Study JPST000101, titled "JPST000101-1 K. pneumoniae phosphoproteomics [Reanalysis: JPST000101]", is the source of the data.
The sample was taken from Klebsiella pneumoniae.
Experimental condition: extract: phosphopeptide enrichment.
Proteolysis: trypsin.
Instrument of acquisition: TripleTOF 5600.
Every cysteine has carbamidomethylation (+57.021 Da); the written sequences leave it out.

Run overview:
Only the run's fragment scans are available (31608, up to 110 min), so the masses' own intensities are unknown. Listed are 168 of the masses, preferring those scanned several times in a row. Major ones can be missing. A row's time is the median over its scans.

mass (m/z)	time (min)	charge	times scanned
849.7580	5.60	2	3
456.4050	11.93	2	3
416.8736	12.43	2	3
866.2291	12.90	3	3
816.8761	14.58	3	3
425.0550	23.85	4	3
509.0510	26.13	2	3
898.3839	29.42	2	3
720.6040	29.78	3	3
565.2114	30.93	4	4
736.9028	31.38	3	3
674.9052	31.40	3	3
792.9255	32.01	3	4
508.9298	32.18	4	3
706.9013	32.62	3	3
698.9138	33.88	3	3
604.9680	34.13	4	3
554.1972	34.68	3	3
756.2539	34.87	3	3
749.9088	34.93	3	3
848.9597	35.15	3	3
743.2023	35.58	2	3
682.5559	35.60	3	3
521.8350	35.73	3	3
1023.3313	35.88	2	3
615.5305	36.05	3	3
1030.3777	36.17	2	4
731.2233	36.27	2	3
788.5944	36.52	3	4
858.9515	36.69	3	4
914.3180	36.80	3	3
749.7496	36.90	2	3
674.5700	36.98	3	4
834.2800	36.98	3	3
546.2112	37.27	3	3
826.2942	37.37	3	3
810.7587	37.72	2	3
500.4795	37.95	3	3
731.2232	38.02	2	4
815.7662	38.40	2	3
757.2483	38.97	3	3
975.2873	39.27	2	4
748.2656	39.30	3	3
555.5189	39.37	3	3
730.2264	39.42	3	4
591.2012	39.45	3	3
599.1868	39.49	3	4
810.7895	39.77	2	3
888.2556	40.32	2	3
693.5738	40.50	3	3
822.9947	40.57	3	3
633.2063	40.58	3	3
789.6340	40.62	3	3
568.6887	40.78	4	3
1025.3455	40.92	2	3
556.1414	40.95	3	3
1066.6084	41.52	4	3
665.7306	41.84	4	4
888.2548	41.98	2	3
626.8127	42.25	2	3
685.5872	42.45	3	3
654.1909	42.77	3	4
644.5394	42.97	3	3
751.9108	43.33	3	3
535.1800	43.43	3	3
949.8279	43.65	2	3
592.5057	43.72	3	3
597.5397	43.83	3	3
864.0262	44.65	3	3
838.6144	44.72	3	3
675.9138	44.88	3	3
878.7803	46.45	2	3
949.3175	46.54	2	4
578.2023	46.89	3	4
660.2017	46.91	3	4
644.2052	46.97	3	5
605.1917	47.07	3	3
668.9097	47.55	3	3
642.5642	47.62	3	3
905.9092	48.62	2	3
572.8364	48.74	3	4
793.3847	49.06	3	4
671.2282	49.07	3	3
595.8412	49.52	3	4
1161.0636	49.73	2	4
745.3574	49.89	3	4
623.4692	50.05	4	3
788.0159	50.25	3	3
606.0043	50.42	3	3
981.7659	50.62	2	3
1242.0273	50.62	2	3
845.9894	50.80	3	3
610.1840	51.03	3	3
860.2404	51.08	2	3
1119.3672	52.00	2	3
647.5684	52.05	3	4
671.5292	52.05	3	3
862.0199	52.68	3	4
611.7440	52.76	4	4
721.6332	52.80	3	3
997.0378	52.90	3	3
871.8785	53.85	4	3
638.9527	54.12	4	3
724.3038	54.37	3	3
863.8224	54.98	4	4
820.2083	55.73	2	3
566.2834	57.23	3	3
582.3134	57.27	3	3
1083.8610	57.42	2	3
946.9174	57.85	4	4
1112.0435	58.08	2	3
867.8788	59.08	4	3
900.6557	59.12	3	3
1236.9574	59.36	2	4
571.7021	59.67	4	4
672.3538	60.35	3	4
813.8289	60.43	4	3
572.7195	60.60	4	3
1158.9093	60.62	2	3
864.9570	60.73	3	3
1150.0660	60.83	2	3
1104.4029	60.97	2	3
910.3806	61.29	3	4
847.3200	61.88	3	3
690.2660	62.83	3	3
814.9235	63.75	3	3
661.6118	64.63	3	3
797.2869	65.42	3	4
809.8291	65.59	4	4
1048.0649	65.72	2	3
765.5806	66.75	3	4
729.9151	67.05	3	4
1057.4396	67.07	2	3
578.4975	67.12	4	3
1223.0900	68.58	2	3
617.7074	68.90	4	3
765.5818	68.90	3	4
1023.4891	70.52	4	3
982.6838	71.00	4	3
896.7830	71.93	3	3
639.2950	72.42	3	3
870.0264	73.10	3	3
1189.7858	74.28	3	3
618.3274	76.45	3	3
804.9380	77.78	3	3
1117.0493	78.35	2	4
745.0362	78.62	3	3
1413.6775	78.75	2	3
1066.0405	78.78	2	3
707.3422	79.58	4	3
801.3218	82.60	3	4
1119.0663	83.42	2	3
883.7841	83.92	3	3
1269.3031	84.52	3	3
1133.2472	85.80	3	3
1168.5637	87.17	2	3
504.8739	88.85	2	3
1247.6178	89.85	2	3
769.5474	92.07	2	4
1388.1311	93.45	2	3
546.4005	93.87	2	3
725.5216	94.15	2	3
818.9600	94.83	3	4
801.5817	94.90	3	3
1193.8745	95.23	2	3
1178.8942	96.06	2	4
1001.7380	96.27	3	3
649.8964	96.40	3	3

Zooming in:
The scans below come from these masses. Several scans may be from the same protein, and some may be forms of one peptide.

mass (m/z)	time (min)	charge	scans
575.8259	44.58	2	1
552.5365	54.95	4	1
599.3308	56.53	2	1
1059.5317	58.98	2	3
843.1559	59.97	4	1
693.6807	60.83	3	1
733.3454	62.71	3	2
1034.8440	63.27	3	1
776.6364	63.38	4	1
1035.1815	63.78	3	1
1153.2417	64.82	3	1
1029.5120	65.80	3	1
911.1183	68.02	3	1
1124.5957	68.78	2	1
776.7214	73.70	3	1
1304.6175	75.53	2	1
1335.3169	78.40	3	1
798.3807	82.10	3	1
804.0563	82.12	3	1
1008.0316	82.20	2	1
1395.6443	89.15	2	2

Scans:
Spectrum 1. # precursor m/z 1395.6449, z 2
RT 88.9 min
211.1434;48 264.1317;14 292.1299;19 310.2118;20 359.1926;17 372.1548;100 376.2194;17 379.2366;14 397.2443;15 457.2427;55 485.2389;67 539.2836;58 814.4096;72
Candidates, best first: {"QYPIVSIEDGLDESDWEGFAYQTK": "tentative, 60%"}
Source protein: Enolase (eno, A6TD53), if the peptide is right
Fragment matches: 211.1434 internal PI, 264.1317 a2, 292.1299 b2, 310.2118 internal PIV, 359.1926 y3-17, 372.1548 b3-17, 376.2194 y3, 397.2443 internal PIVS, 485.2389 b4-17, 539.2836 y4, 814.4096 y7

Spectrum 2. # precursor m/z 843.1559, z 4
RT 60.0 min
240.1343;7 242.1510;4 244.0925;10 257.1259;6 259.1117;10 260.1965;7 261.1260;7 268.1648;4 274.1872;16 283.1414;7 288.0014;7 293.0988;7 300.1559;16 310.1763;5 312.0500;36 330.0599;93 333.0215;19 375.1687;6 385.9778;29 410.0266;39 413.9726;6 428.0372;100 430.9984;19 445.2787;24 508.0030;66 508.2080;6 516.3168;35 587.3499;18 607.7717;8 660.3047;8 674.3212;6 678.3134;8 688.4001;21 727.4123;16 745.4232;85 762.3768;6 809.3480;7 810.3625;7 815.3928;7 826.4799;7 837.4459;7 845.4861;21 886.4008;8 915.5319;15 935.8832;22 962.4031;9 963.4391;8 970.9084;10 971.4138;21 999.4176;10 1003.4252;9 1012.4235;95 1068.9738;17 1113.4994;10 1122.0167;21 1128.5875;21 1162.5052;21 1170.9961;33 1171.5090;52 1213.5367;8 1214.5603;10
Candidates, best first: {"DAGYTAVISHRS[Phospho]GETEDATIADLAVGTAAGQIK via the M+1 peak": "tentative, 40%", "DAGYTAVIS[Phospho]HRSGETEDATIADLAVGTAAGQIK via the M+1 peak": "speculative, 25%", "DAGYTAVISHRSGET[Phospho]EDATIADLAVGTAAGQIK via the M+1 peak": "speculative, 20%"}
Source protein: Enolase (eno, A6TD53)
Fragment matches under the best match: 242.1510 internal QI, 244.0925 b3, 257.1259 internal AGQ, 260.1965 y2, 300.1559 internal IAD, 445.2787 y4, 508.2080 b5, 516.3168 y5, 587.3499 y6, 660.3047 b7-18, 678.3134 b7, 688.4001 y7, 727.4123 y8-18, 745.4232 y8, 826.4799 y9-18, 886.4008 b17-98^2, 915.5319 y10, 962.4031 b18-17^2, 970.9084 b18^2, 971.4138 b18^2+i, 1012.4235 b19-18^2, 1068.9738 b20-18^2, 1113.4994 b21^2, 1122.0167 b22-98^2, 1128.5875 y23-98^2, 1162.5052 b22-17^2, 1170.9961 b22^2

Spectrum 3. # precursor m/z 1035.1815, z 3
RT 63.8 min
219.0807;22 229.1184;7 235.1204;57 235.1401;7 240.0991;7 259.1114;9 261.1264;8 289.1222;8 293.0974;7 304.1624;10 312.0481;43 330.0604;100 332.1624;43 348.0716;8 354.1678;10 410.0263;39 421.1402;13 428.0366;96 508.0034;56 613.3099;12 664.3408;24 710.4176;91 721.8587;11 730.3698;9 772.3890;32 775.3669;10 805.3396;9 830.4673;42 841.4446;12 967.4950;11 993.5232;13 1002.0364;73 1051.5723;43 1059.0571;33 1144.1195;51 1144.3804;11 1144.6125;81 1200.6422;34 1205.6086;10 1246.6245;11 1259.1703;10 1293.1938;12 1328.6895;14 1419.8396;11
Candidates, best first: {"AIM[Oxidation]ASDLGLNPSS[Phospho]AGSDIRVPLPPLTEER via the M+1 peak": "speculative, 35%", "AIM[Oxidation]ASDLGLNPS[Phospho]SAGSDIRVPLPPLTEER via the M+1 peak": "speculative, 30%", "AIM[Oxidation]ASDLGLNPSSAGS[Phospho]DIRVPLPPLTEER via the M+1 peak": "speculative, 25%"}
Source protein: Ribosome-recycling factor (frr, A0A0J4R4C3)
Fragment matches under the best match: 259.1114 y4-17^2, 304.1624 y2, 332.1624 b3, 421.1402 internal M[Oxidation]ASD, 710.4176 y12^2, 775.3669 b8, 841.4446 y7, 1002.0364 y19-98^2, 1051.5723 y9, 1059.0571 y20-98^2, 1144.1195 y22-98^2, 1144.6125 y22-98^2+i, 1200.6422 y23-98^2, 1419.8396 y12

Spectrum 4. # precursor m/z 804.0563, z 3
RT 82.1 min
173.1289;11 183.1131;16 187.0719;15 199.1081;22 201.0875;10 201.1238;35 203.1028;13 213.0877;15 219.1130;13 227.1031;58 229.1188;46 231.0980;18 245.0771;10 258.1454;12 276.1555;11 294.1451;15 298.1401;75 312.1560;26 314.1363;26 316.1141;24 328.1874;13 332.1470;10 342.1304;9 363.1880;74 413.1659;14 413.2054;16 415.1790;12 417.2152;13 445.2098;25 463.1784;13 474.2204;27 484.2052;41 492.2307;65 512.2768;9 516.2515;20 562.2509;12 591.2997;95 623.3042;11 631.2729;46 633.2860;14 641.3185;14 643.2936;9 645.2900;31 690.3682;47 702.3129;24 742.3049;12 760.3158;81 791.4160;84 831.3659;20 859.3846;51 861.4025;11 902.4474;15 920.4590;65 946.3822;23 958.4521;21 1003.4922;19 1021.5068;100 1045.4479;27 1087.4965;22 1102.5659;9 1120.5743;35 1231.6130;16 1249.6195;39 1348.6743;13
Candidates, best first: {"ADPEAFAEDVIEVTETVVESEK via the M+3 peak": "good, 90%"}
Fragment matches: 173.1289 internal VT-28, 183.1131 internal VT-18, 187.0719 b2, 199.1081 internal PE-28, 201.0875 internal EA, 201.1238 internal VT, 203.1028 internal TE-28, 213.0877 internal DP, 219.1130 internal AF, 227.1031 internal PE, 229.1188 internal EV, 231.0980 internal TE, 245.0771 internal ED, 258.1454 y2-18, 276.1555 y2, 298.1401 internal PEA, 314.1363 internal TET-18, 316.1141 internal AED, 328.1874 internal DVI, 332.1470 internal TET, 342.1304 internal DPE, 363.1880 y3, 413.1659 b4, 445.2098 internal PEAF, 474.2204 y4-18, 484.2052 b5, 492.2307 y4, 591.2997 y5, 631.2729 b6, 645.2900 internal PEAFAE, 690.3682 y6, 702.3129 b7, 791.4160 y7, 902.4474 y8-18, 920.4590 y8, 946.3822 b9, 1003.4922 y9-18, 1021.5068 y9, 1045.4479 b10, 1102.5659 y10-18, 1120.5743 y10, 1231.6130 y11-18, 1249.6195 y11

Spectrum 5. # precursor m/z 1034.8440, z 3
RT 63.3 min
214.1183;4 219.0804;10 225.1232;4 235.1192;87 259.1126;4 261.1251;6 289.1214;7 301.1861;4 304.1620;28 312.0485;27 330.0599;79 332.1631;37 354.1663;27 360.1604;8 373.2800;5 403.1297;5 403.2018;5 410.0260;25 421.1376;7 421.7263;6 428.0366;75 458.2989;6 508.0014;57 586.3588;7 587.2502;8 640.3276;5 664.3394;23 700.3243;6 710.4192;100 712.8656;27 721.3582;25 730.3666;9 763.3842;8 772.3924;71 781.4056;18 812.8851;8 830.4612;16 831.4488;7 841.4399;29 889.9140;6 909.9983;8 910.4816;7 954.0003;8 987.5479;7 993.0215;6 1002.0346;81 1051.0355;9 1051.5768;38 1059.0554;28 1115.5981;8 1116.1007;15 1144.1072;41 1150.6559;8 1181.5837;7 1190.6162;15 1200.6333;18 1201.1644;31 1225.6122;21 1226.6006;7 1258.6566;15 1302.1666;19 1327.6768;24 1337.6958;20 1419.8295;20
Candidates, best first: {"AIM[Oxidation]ASDLGLNPSS[Phospho]AGSDIRVPLPPLTEER": "tentative, 45%", "AIM[Oxidation]ASDLGLNPSSAGS[Phospho]DIRVPLPPLTEER": "speculative, 30%", "AIM[Oxidation]ASDLGLNPS[Phospho]SAGSDIRVPLPPLTEER": "speculative, 15%"}
Source protein: Ribosome-recycling factor (frr, A0A0J4R4C3)
Fragment matches under the best match: 259.1126 y4-17^2, 304.1620 y2, 332.1631 b3, 403.2018 b4, 421.1376 internal M[Oxidation]ASD, 587.2502 b6-18, 700.3243 b7-18, 710.4192 y12^2, 831.4488 y15-17^2, 841.4399 y7, 909.9983 y17-98^2, 1002.0346 y19-98^2, 1051.5768 y9, 1059.0554 y20-98^2, 1115.5981 y21-98^2, 1116.1007 y21-98^2+i, 1144.1072 y22-98^2, 1150.6559 y10, 1200.6333 y23-98^2, 1419.8295 y12

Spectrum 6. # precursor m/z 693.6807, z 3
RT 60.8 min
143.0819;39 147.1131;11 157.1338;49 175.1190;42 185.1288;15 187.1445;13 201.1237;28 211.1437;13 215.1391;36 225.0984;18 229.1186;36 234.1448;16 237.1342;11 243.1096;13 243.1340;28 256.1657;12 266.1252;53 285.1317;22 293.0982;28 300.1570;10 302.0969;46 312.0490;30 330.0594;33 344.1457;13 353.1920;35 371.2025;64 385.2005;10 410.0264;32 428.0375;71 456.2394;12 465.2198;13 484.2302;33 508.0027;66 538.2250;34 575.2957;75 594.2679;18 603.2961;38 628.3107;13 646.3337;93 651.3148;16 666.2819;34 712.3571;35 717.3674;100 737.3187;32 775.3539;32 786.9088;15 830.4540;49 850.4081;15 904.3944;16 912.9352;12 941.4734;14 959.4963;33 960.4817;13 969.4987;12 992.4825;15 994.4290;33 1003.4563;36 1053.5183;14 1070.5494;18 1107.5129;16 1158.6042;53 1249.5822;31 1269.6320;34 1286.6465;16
Candidates, best first: {"AAIDDAVHQAQELAAGFHSK": "firm, 99%"}
Source protein: Oxidative stress defense protein (NCTC5051_04460, A0A2X3DML1)
Fragment matches: 143.0819 b2, 147.1131 y1, 234.1448 y2, 256.1657 b3, 300.1570 internal AID, 302.0969 internal DDA, 344.1457 internal IDD, 353.1920 y3-18, 371.2025 y3, 465.2198 internal HQAQ, 575.2957 y5, 646.3337 y6, 712.3571 y13^2, 717.3674 y7, 830.4540 y8, 959.4963 y9, 992.4825 b10, 1158.6042 y11, 1249.5822 b12, 1269.6320 y12-17, 1286.6465 y12

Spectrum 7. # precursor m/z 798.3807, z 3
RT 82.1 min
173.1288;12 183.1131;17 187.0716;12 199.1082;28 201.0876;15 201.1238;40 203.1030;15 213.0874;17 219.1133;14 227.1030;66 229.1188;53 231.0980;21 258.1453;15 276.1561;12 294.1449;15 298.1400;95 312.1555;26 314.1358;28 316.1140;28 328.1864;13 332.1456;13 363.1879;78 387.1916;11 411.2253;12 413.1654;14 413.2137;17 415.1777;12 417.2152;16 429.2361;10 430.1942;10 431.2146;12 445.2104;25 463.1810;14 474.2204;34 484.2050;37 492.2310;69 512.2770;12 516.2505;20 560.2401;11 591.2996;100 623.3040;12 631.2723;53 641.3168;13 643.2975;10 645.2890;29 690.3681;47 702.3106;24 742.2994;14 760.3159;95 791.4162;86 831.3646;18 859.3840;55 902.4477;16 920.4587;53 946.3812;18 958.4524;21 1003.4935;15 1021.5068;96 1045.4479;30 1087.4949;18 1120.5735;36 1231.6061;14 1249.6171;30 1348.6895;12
Candidates, best first: {"ADPEAFAEDVVEVTETVVESEK": "firm, 99%"}
Source protein: Signal recognition particle-docking protein FtsY (ftsY_2, A0A377U6X1)
Fragment matches: 173.1288 internal VT-28, 183.1131 internal VT-18, 187.0716 b2, 199.1082 internal PE-28, 201.0876 internal EA, 201.1238 internal VT, 203.1030 internal TE-28, 213.0874 internal DP, 219.1133 internal AF, 227.1030 internal PE, 229.1188 internal VE, 231.0980 internal TE, 258.1453 y2-18, 276.1561 y2, 298.1400 internal PEA, 314.1358 internal TET-18, 316.1140 internal AED, 328.1864 internal VVE, 332.1456 internal TET, 363.1879 y3, 413.1654 b4, 429.2361 internal VEVT, 431.2146 internal VTET, 445.2104 internal PEAF, 463.1810 internal FAED, 474.2204 y4-18, 484.2050 b5, 492.2310 y4, 591.2996 y5, 631.2723 b6, 645.2890 internal PEAFAE, 690.3681 y6, 702.3106 b7, 791.4162 y7, 902.4477 y8-18, 920.4587 y8, 946.3812 b9, 1003.4935 y9-18, 1021.5068 y9, 1045.4479 b10, 1120.5735 y10, 1231.6061 y11-18, 1249.6171 y11, 1348.6895 y12

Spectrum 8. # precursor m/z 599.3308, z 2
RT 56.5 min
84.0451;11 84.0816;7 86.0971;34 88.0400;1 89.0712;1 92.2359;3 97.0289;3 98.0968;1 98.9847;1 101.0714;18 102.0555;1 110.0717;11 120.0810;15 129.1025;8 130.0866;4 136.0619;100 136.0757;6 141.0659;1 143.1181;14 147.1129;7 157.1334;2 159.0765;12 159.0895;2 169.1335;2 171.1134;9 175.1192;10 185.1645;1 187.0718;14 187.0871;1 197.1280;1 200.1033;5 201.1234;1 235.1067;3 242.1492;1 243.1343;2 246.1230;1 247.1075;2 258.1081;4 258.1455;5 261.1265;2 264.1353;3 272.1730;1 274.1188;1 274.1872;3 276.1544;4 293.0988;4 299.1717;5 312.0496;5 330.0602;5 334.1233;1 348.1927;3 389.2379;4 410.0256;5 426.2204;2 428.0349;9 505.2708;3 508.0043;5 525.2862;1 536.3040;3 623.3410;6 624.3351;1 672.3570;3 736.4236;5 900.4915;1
Candidates, best first: {"VAQYLSFLEK": "firm, 99%"}
Source protein: Oxidative stress defense protein (NCTC5051_04460, A0A2X3DML1)
Fragment matches: 84.0451 immonium E-18, 84.0816 immonium K-17, 86.0971 immonium L/I, 101.0714 immonium Q, 102.0555 immonium E, 120.0810 immonium F, 129.1025 y1-18, 130.0866 y1-17, 136.0757 immonium Y, 143.1181 a2, 147.1129 y1, 171.1134 b2, 258.1455 y2-18, 276.1544 y2, 299.1717 b3, 348.1927 internal LSF, 389.2379 y3, 505.2708 y8-18^2, 536.3040 y4, 623.3410 y5, 736.4236 y6

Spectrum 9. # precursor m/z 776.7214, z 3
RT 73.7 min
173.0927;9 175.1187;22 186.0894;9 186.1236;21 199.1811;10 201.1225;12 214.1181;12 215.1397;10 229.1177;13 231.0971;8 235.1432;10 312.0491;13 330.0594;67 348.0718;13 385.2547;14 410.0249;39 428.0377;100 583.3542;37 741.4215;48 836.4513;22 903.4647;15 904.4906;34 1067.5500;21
Candidates, best first: {"AS[Phospho]PSLLDGIVVEYYGTPTPLR": "fair, 70%", "ASPS[Phospho]LLDGIVVEYYGTPTPLR": "speculative, 20%"}
Source protein: Ribosome-recycling factor (frr, A0A0J4R4C3)
Fragment matches under the best match: 175.1187 y1, 235.1432 y4-17^2, 385.2547 y3, 583.3542 y5, 741.4215 y7, 836.4513 b9-98, 904.4906 y8, 1067.5500 y9

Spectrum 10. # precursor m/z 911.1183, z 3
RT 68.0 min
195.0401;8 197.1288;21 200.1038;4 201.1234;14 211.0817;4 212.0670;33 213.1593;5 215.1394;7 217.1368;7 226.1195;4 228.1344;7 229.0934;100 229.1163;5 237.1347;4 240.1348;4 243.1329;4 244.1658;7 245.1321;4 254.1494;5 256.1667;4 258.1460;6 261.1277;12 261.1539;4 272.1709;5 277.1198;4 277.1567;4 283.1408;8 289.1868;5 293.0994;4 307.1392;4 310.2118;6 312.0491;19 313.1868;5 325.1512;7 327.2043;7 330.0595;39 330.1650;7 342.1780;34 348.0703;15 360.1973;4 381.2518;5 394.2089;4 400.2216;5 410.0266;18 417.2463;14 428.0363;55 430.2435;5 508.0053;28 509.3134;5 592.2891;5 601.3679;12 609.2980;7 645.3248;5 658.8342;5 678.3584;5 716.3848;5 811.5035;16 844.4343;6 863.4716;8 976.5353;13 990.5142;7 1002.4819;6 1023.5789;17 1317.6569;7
Candidates, best first: {"NNIPVIAQHTGADSAS[Phospho]VIFDAIQAAK": "tentative, 50%", "NNIPVIAQHTGADS[Phospho]ASVIFDAIQAAK": "speculative, 30%", "NNIPVIAQHT[Phospho]GADSASVIFDAIQAAK": "speculative, 5%"}
Source protein: Signal recognition particle-docking protein FtsY (ftsY_2, A0A377U6X1)
Fragment matches under the best match: 201.1234 y2-17, 211.0817 b2-18, 212.0670 b2-17, 229.0934 b2, 289.1868 y3, 310.2118 internal IPV, 313.1868 internal IAQ, 325.1512 b3-17, 342.1780 b3, 381.2518 internal PVIA, 400.2216 y4-17, 417.2463 y4, 601.3679 y6, 863.4716 y8

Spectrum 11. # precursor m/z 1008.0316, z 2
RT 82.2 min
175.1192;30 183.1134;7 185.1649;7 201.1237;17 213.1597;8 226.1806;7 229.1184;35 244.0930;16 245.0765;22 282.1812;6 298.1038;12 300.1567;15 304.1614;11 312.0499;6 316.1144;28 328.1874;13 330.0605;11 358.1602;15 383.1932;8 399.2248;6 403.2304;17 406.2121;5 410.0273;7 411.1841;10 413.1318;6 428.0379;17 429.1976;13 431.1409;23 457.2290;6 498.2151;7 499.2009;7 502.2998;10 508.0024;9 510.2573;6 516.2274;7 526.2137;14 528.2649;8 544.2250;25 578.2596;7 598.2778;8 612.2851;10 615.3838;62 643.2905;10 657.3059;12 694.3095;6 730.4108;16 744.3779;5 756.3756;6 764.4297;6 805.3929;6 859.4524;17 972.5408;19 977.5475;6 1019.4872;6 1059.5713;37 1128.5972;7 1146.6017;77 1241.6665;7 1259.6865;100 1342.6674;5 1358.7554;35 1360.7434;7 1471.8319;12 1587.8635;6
Candidates, best first: {"LDEADLVLSSLEDLVVER": "firm, 99%"}
Source protein: Phosphatase (yfbT, A0ABD7NLL3)
Fragment matches: 175.1192 y1, 185.1649 internal LV-28, 201.1237 a2, 213.1597 internal LV, 229.1184 b2, 245.0765 internal DE, 298.1038 internal DEA-18, 300.1567 internal ADL, 304.1614 y2, 316.1144 internal DEA, 328.1874 internal DLV, 358.1602 b3, 399.2248 internal ADLV, 403.2304 y3, 411.1841 b4-18, 429.1976 b4, 431.1409 internal DEAD, 457.2290 internal EDLV, 502.2998 y4, 516.2274 a5, 526.2137 b5-18, 544.2250 b5, 615.3838 y5, 657.3059 b6, 730.4108 y6, 756.3756 b7, 859.4524 y7, 972.5408 y8, 1059.5713 y9, 1128.5972 y10-18, 1146.6017 y10, 1241.6665 y11-18, 1259.6865 y11, 1358.7554 y12, 1471.8319 y13
Further peaks fit a co-eluting peptide: VSLIHVDVNYSDLYTGLIDVNLGDMQK, 3+, precursor 1007.85. Ions: 406.2121 y3, 578.2596 y5, 764.4297 b7, 805.3929 y7, 977.5475 b9, 1019.4872 y9, 1342.6674 b12

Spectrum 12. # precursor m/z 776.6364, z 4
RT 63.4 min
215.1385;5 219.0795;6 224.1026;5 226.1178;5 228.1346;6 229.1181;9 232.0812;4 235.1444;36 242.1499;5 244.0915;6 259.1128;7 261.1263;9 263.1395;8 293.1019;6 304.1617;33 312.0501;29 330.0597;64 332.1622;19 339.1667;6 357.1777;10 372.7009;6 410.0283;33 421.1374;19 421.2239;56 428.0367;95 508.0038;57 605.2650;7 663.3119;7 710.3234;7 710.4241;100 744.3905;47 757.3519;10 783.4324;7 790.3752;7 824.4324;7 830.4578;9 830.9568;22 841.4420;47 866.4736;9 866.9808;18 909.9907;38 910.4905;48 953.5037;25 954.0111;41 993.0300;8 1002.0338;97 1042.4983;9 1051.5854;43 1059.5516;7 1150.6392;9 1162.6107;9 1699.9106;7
Candidates, best first: {"AIM[Oxidation]ASDLGLNPSSAGS[Phospho]DIRVPLPPLTEER via the M+1 peak": "good, 90%"}
Source protein: Ribosome-recycling factor (frr, A0A0J4R4C3)
Fragment matches: 215.1385 internal LT, 219.0795 internal M[Oxidation]A, 228.1346 internal LN, 229.1181 internal DL, 259.1128 y4-17^2, 261.1263 internal IM[Oxidation], 304.1617 y2, 332.1622 b3, 372.7009 y6^2, 421.1374 internal M[Oxidation]ASD, 421.2239 y7^2, 605.2650 b6, 710.4241 y12^2, 744.3905 y6, 757.3519 b8-18, 830.9568 y15-98^2, 841.4420 y7, 866.4736 y16-98^2, 866.9808 y16-98^2+i, 909.9907 y17-98^2, 910.4905 y17-98^2+i, 953.5037 y18-98^2, 954.0111 y18-98^2+i, 1002.0338 y19-98^2, 1042.4983 y19-17^2, 1051.5854 y9, 1150.6392 y10

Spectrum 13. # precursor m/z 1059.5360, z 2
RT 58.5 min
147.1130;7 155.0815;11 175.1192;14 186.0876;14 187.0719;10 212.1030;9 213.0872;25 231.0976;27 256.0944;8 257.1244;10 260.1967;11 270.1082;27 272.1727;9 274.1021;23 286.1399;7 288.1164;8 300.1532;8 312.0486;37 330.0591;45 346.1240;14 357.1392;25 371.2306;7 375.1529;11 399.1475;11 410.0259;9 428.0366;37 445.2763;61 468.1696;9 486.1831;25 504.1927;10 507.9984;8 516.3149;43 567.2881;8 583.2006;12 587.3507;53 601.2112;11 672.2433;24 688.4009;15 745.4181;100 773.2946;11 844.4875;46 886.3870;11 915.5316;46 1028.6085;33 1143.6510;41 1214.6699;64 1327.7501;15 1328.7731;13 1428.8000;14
Candidates, best first: {"SGETEDATIADLAVGTAAGQIK": "firm, 99%"}
Source protein: Enolase (eno, A6TD53)
Fragment matches: 147.1130 y1, 186.0876 internal GQ, 187.0719 internal GE, 213.0872 internal ET-18, 231.0976 internal ET, 256.0944 b3-18, 257.1244 internal AGQ, 260.1967 y2, 270.1082 internal GET-18, 274.1021 b3, 288.1164 internal GET, 300.1532 internal IAD, 346.1240 internal TED, 357.1392 b4-18, 371.2306 y3-17, 375.1529 b4, 445.2763 y4, 486.1831 b5-18, 504.1927 b5, 516.3149 y5, 587.3507 y6, 601.2112 b6-18, 672.2433 b7-18, 688.4009 y7, 745.4181 y8, 773.2946 b8-18, 844.4875 y9, 886.3870 b9-18, 915.5316 y10, 1028.6085 y11, 1143.6510 y12, 1214.6699 y13, 1327.7501 y14, 1428.8000 y15

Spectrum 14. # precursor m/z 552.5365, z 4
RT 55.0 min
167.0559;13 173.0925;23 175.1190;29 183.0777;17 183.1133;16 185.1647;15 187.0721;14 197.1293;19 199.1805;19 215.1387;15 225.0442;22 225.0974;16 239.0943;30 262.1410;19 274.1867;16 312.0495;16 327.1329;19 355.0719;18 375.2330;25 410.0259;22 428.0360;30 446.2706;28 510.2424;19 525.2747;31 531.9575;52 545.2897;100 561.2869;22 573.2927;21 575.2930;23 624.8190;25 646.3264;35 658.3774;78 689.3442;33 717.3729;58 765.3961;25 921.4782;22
Relative to scan 6, this peptide measures about 128.10 Da heavier. Recurring here: that scan's y5, y6 and y7.
Candidates, best first: {"KAAIDDAVHQAQELAAGFHSK": "good, 90%"}
Source protein: Oxidative stress defense protein (NCTC5051_04460, A0A2X3DML1)
Fragment matches: 183.1133 b2-17, 525.2747 b10^2, 575.2930 y5, 624.8190 b12^2, 646.3264 y6, 689.3442 b13^2, 717.3729 y7, 921.4782 b9

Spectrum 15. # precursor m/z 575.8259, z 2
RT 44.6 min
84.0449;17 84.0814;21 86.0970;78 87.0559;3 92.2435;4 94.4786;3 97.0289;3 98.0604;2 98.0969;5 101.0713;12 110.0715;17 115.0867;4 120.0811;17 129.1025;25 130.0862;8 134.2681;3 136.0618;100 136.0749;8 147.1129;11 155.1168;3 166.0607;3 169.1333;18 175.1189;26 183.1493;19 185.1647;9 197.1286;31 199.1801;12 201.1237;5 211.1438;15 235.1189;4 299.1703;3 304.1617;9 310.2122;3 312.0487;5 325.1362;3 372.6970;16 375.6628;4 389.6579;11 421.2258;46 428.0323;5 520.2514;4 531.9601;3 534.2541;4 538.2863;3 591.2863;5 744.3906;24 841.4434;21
Candidates, best first: {"VPLPPLTEER": "firm, 99%"}
Source protein: Ribosome-recycling factor (frr, A0A0J4R4C3)
Fragment matches: 84.0449 immonium E-18, 86.0970 immonium L/I, 169.1333 a2, 175.1189 y1, 183.1493 internal PL-28, 197.1286 b2, 211.1438 internal PL, 304.1617 y2, 310.2122 b3, 372.6970 y6^2, 421.2258 y7^2, 534.2541 y4, 538.2863 internal PPLTE, 744.3906 y6, 841.4434 y7

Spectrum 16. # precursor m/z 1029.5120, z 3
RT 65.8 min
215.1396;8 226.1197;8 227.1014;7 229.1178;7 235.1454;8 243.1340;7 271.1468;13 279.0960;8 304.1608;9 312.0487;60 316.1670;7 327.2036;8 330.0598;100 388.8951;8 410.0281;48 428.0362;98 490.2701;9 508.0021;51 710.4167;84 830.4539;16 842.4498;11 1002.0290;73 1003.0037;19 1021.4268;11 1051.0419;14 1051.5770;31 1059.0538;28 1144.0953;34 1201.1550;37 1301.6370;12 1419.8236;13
Candidates, best first: {"AIMASDLGLNPSS[Phospho]AGSDIRVPLPPLTEER": "speculative, 35%", "AIMASDLGLNPS[Phospho]SAGSDIRVPLPPLTEER": "speculative, 35%", "AIMASDLGLNPSSAGS[Phospho]DIRVPLPPLTEER": "speculative, 20%"}
Source protein: Ribosome-recycling factor (frr, A0A0J4R4C3)
Fragment matches under the best match: 304.1608 y2, 316.1670 b3, 710.4167 y12^2, 1002.0290 y19-98^2, 1051.5770 y9, 1059.0538 y20-98^2, 1144.0953 y22-98^2, 1419.8236 y12

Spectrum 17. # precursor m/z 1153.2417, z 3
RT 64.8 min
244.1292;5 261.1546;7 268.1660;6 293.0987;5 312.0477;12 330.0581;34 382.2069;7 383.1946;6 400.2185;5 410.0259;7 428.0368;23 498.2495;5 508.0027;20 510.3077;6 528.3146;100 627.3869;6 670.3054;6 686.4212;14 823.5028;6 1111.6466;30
Candidates, best first: {"LAPTEENVCSVLAVAQQESNYQSDPVVPGLNK via the M+1 peak": "tentative, 55%"}
Source protein: Outer membrane lipoprotein (NCTC9645_03286, A0A2X3FJJ9), if the peptide is right
Fragment matches: 244.1292 y2-17, 261.1546 y2, 268.1660 internal PGL, 382.2069 internal PGLN, 528.3146 y5, 627.3869 y6, 670.3054 internal PTEENV, 823.5028 y8

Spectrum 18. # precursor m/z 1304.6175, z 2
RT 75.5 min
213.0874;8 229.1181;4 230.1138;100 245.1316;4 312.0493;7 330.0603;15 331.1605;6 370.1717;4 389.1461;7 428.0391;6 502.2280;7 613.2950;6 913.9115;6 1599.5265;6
Candidates, best first: {"TGATPDSFVSHDMTKAADGVWTWK": "tentative, 60%"}
Source protein: Maltoporin (bglH_7, A0A377YS06), if the peptide is right
Fragment matches: 213.0874 internal PD, 230.1138 b3, 331.1605 b4

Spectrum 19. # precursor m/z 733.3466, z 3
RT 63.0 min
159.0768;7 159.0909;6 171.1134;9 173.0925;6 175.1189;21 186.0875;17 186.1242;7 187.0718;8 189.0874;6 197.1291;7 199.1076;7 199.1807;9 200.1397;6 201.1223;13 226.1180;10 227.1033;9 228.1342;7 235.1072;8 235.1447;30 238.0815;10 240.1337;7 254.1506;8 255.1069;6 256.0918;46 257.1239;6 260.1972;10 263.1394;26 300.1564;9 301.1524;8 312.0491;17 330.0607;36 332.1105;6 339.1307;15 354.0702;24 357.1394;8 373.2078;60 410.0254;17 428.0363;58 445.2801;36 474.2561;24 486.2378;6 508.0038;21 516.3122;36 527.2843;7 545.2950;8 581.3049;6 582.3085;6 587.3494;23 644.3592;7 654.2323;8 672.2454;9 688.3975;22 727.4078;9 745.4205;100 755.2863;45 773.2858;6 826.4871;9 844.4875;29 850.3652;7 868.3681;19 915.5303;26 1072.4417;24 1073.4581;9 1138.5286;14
Against scan 13, the neutral mass is about 79.96 Da heavier. The peaks in common include that scan's y2, y4, y5, y6, y7, y8, y9 and y10. Shifted by that mass: that scan's b3 to 354.0702.
Candidates, best first: {"S[Phospho]GETEDATIADLAVGTAAGQIK": "good, 90%"}
Source protein: Enolase (eno, A6TD53)
Fragment matches: 159.0768 internal GT, 171.1134 internal AV, 173.0925 internal AT, 186.0875 internal GQ, 187.0718 internal GE, 228.1342 internal AVG, 256.0918 b3-98, 257.1239 internal AGQ, 260.1972 y2, 300.1564 internal IAD, 301.1524 internal GTAA, 354.0702 b3, 357.1394 b4-98, 373.2078 y8^2, 445.2801 y4, 516.3122 y5, 587.3494 y6, 672.2454 b7-98, 688.3975 y7, 727.4078 y8-18, 745.4205 y8, 773.2858 b8-98, 826.4871 y9-18, 844.4875 y9, 915.5303 y10, 1072.4417 b11-98

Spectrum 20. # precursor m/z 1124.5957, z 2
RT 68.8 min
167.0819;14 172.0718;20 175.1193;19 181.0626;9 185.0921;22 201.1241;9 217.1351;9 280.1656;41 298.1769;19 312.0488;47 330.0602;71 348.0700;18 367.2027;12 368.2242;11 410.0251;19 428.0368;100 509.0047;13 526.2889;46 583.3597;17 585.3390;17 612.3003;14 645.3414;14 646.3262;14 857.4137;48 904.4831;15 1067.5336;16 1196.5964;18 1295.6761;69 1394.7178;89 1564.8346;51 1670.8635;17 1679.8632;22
Candidates, best first: {"ASPSLLDGIVVEYYGTPTPLR": "good, 90%"}
Source protein: Ribosome-recycling factor (frr, A0A0J4R4C3)
Fragment matches: 175.1193 y1, 280.1656 internal PSL-18, 298.1769 internal PSL, 368.2242 y3-17, 526.2889 internal PSLLD, 583.3597 y5, 904.4831 y8, 1067.5336 y9, 1196.5964 y10, 1295.6761 y11, 1394.7178 y12, 1564.8346 y14, 1679.8632 y15

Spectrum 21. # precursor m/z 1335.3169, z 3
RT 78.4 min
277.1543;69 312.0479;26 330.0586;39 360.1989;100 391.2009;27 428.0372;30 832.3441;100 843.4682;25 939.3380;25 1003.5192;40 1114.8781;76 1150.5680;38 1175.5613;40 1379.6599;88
Candidates, best first: {"LYVWTPPGYSGTGDPLPVLYFYHGFGDSGLSAIDQGR via the M+1 peak": "tentative, 60%"}
Source protein: Maltoporin (bglH_7, A0A377YS06), if the peptide is right
Fragment matches: 277.1543 b2, 360.1989 y3, 1003.5192 y10, 1175.5613 y12, 1379.6599 b13

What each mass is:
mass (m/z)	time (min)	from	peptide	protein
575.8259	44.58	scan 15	VPLPPLTEER	frr
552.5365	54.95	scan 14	KAAIDDAVHQAQELAAGFHSK	Oxidative stress defense protein (A0A2X3DML1)
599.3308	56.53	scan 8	VAQYLSFLEK	Oxidative stress defense protein (A0A2X3DML1)
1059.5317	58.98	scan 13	SGETEDATIADLAVGTAAGQIK	eno
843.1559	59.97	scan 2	DAGYTAVISHRS[Phospho]GETEDATIADLAVGTAAGQIK via the M+1 peak (site uncertain)	eno
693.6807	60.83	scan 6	AAIDDAVHQAQELAAGFHSK	Oxidative stress defense protein (A0A2X3DML1)
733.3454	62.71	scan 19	S[Phospho]GETEDATIADLAVGTAAGQIK	eno
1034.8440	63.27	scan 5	AIM[Oxidation]ASDLGLNPSS[Phospho]AGSDIRVPLPPLTEER (site uncertain)	frr
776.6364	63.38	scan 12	AIM[Oxidation]ASDLGLNPSSAGS[Phospho]DIRVPLPPLTEER via the M+1 peak	frr
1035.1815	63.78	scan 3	AIM[Oxidation]ASDLGLNPSS[Phospho]AGSDIRVPLPPLTEER via the M+1 peak (site uncertain)	frr
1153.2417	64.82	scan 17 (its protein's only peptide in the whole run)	LAPTEENVCSVLAVAQQESNYQSDPVVPGLNK via the M+1 peak (uncertain)	Outer membrane lipoprotein (A0A2X3FJJ9), if the peptide is right (rests on one peptide)
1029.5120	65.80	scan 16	AIMASDLGLNPSS[Phospho]AGSDIRVPLPPLTEER (site uncertain)	frr
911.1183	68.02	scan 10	NNIPVIAQHTGADSAS[Phospho]VIFDAIQAAK (site uncertain)	Signal recognition particle-docking protein FtsY (A0A377U6X1)
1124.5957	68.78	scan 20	ASPSLLDGIVVEYYGTPTPLR	frr
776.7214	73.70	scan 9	AS[Phospho]PSLLDGIVVEYYGTPTPLR (site uncertain)	frr
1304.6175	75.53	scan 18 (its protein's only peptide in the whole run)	TGATPDSFVSHDMTKAADGVWTWK (uncertain)	Maltoporin (A0A377YS06), if the peptide is right (rests on one peptide)
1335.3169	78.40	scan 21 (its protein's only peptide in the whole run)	LYVWTPPGYSGTGDPLPVLYFYHGFGDSGLSAIDQGR via the M+1 peak (uncertain)	Maltoporin (A0A377YS06), if the peptide is right (rests on one peptide)
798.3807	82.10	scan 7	ADPEAFAEDVVEVTETVVESEK	Signal recognition particle-docking protein FtsY (A0A377U6X1)
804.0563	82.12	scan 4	ADPEAFAEDVIEVTETVVESEK via the M+3 peak	-
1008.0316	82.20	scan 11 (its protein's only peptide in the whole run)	LDEADLVLSSLEDLVVER	yfbT (rests on one peptide)
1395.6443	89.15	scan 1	QYPIVSIEDGLDESDWEGFAYQTK (uncertain)	eno, if the peptide is right

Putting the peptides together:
- Scans 2, 13 and 19: 2 peptides of Enolase (eno, A6TD53). These scans cover residues 361-393 of its 432 residues. Scan 1 may belong here too.
- Scans 3, 5, 9, 12, 15, 16 and 20: 3 peptides of Ribosome-recycling factor (frr, A0A0J4R4C3). These scans cover residues 32-52 and 81-109 of its 185 residues.
- Scans 6, 8 and 14: 3 peptides of Oxidative stress defense protein (NCTC5051_04460, A0A2X3DML1). These scans cover residues 69-78 and 159-179 of its 255 residues.
- Scans 7 and 10: 2 peptides of Signal recognition particle-docking protein FtsY (ftsY_2, A0A377U6X1). These scans cover residues 54-75 and 357-382 of its 429 residues.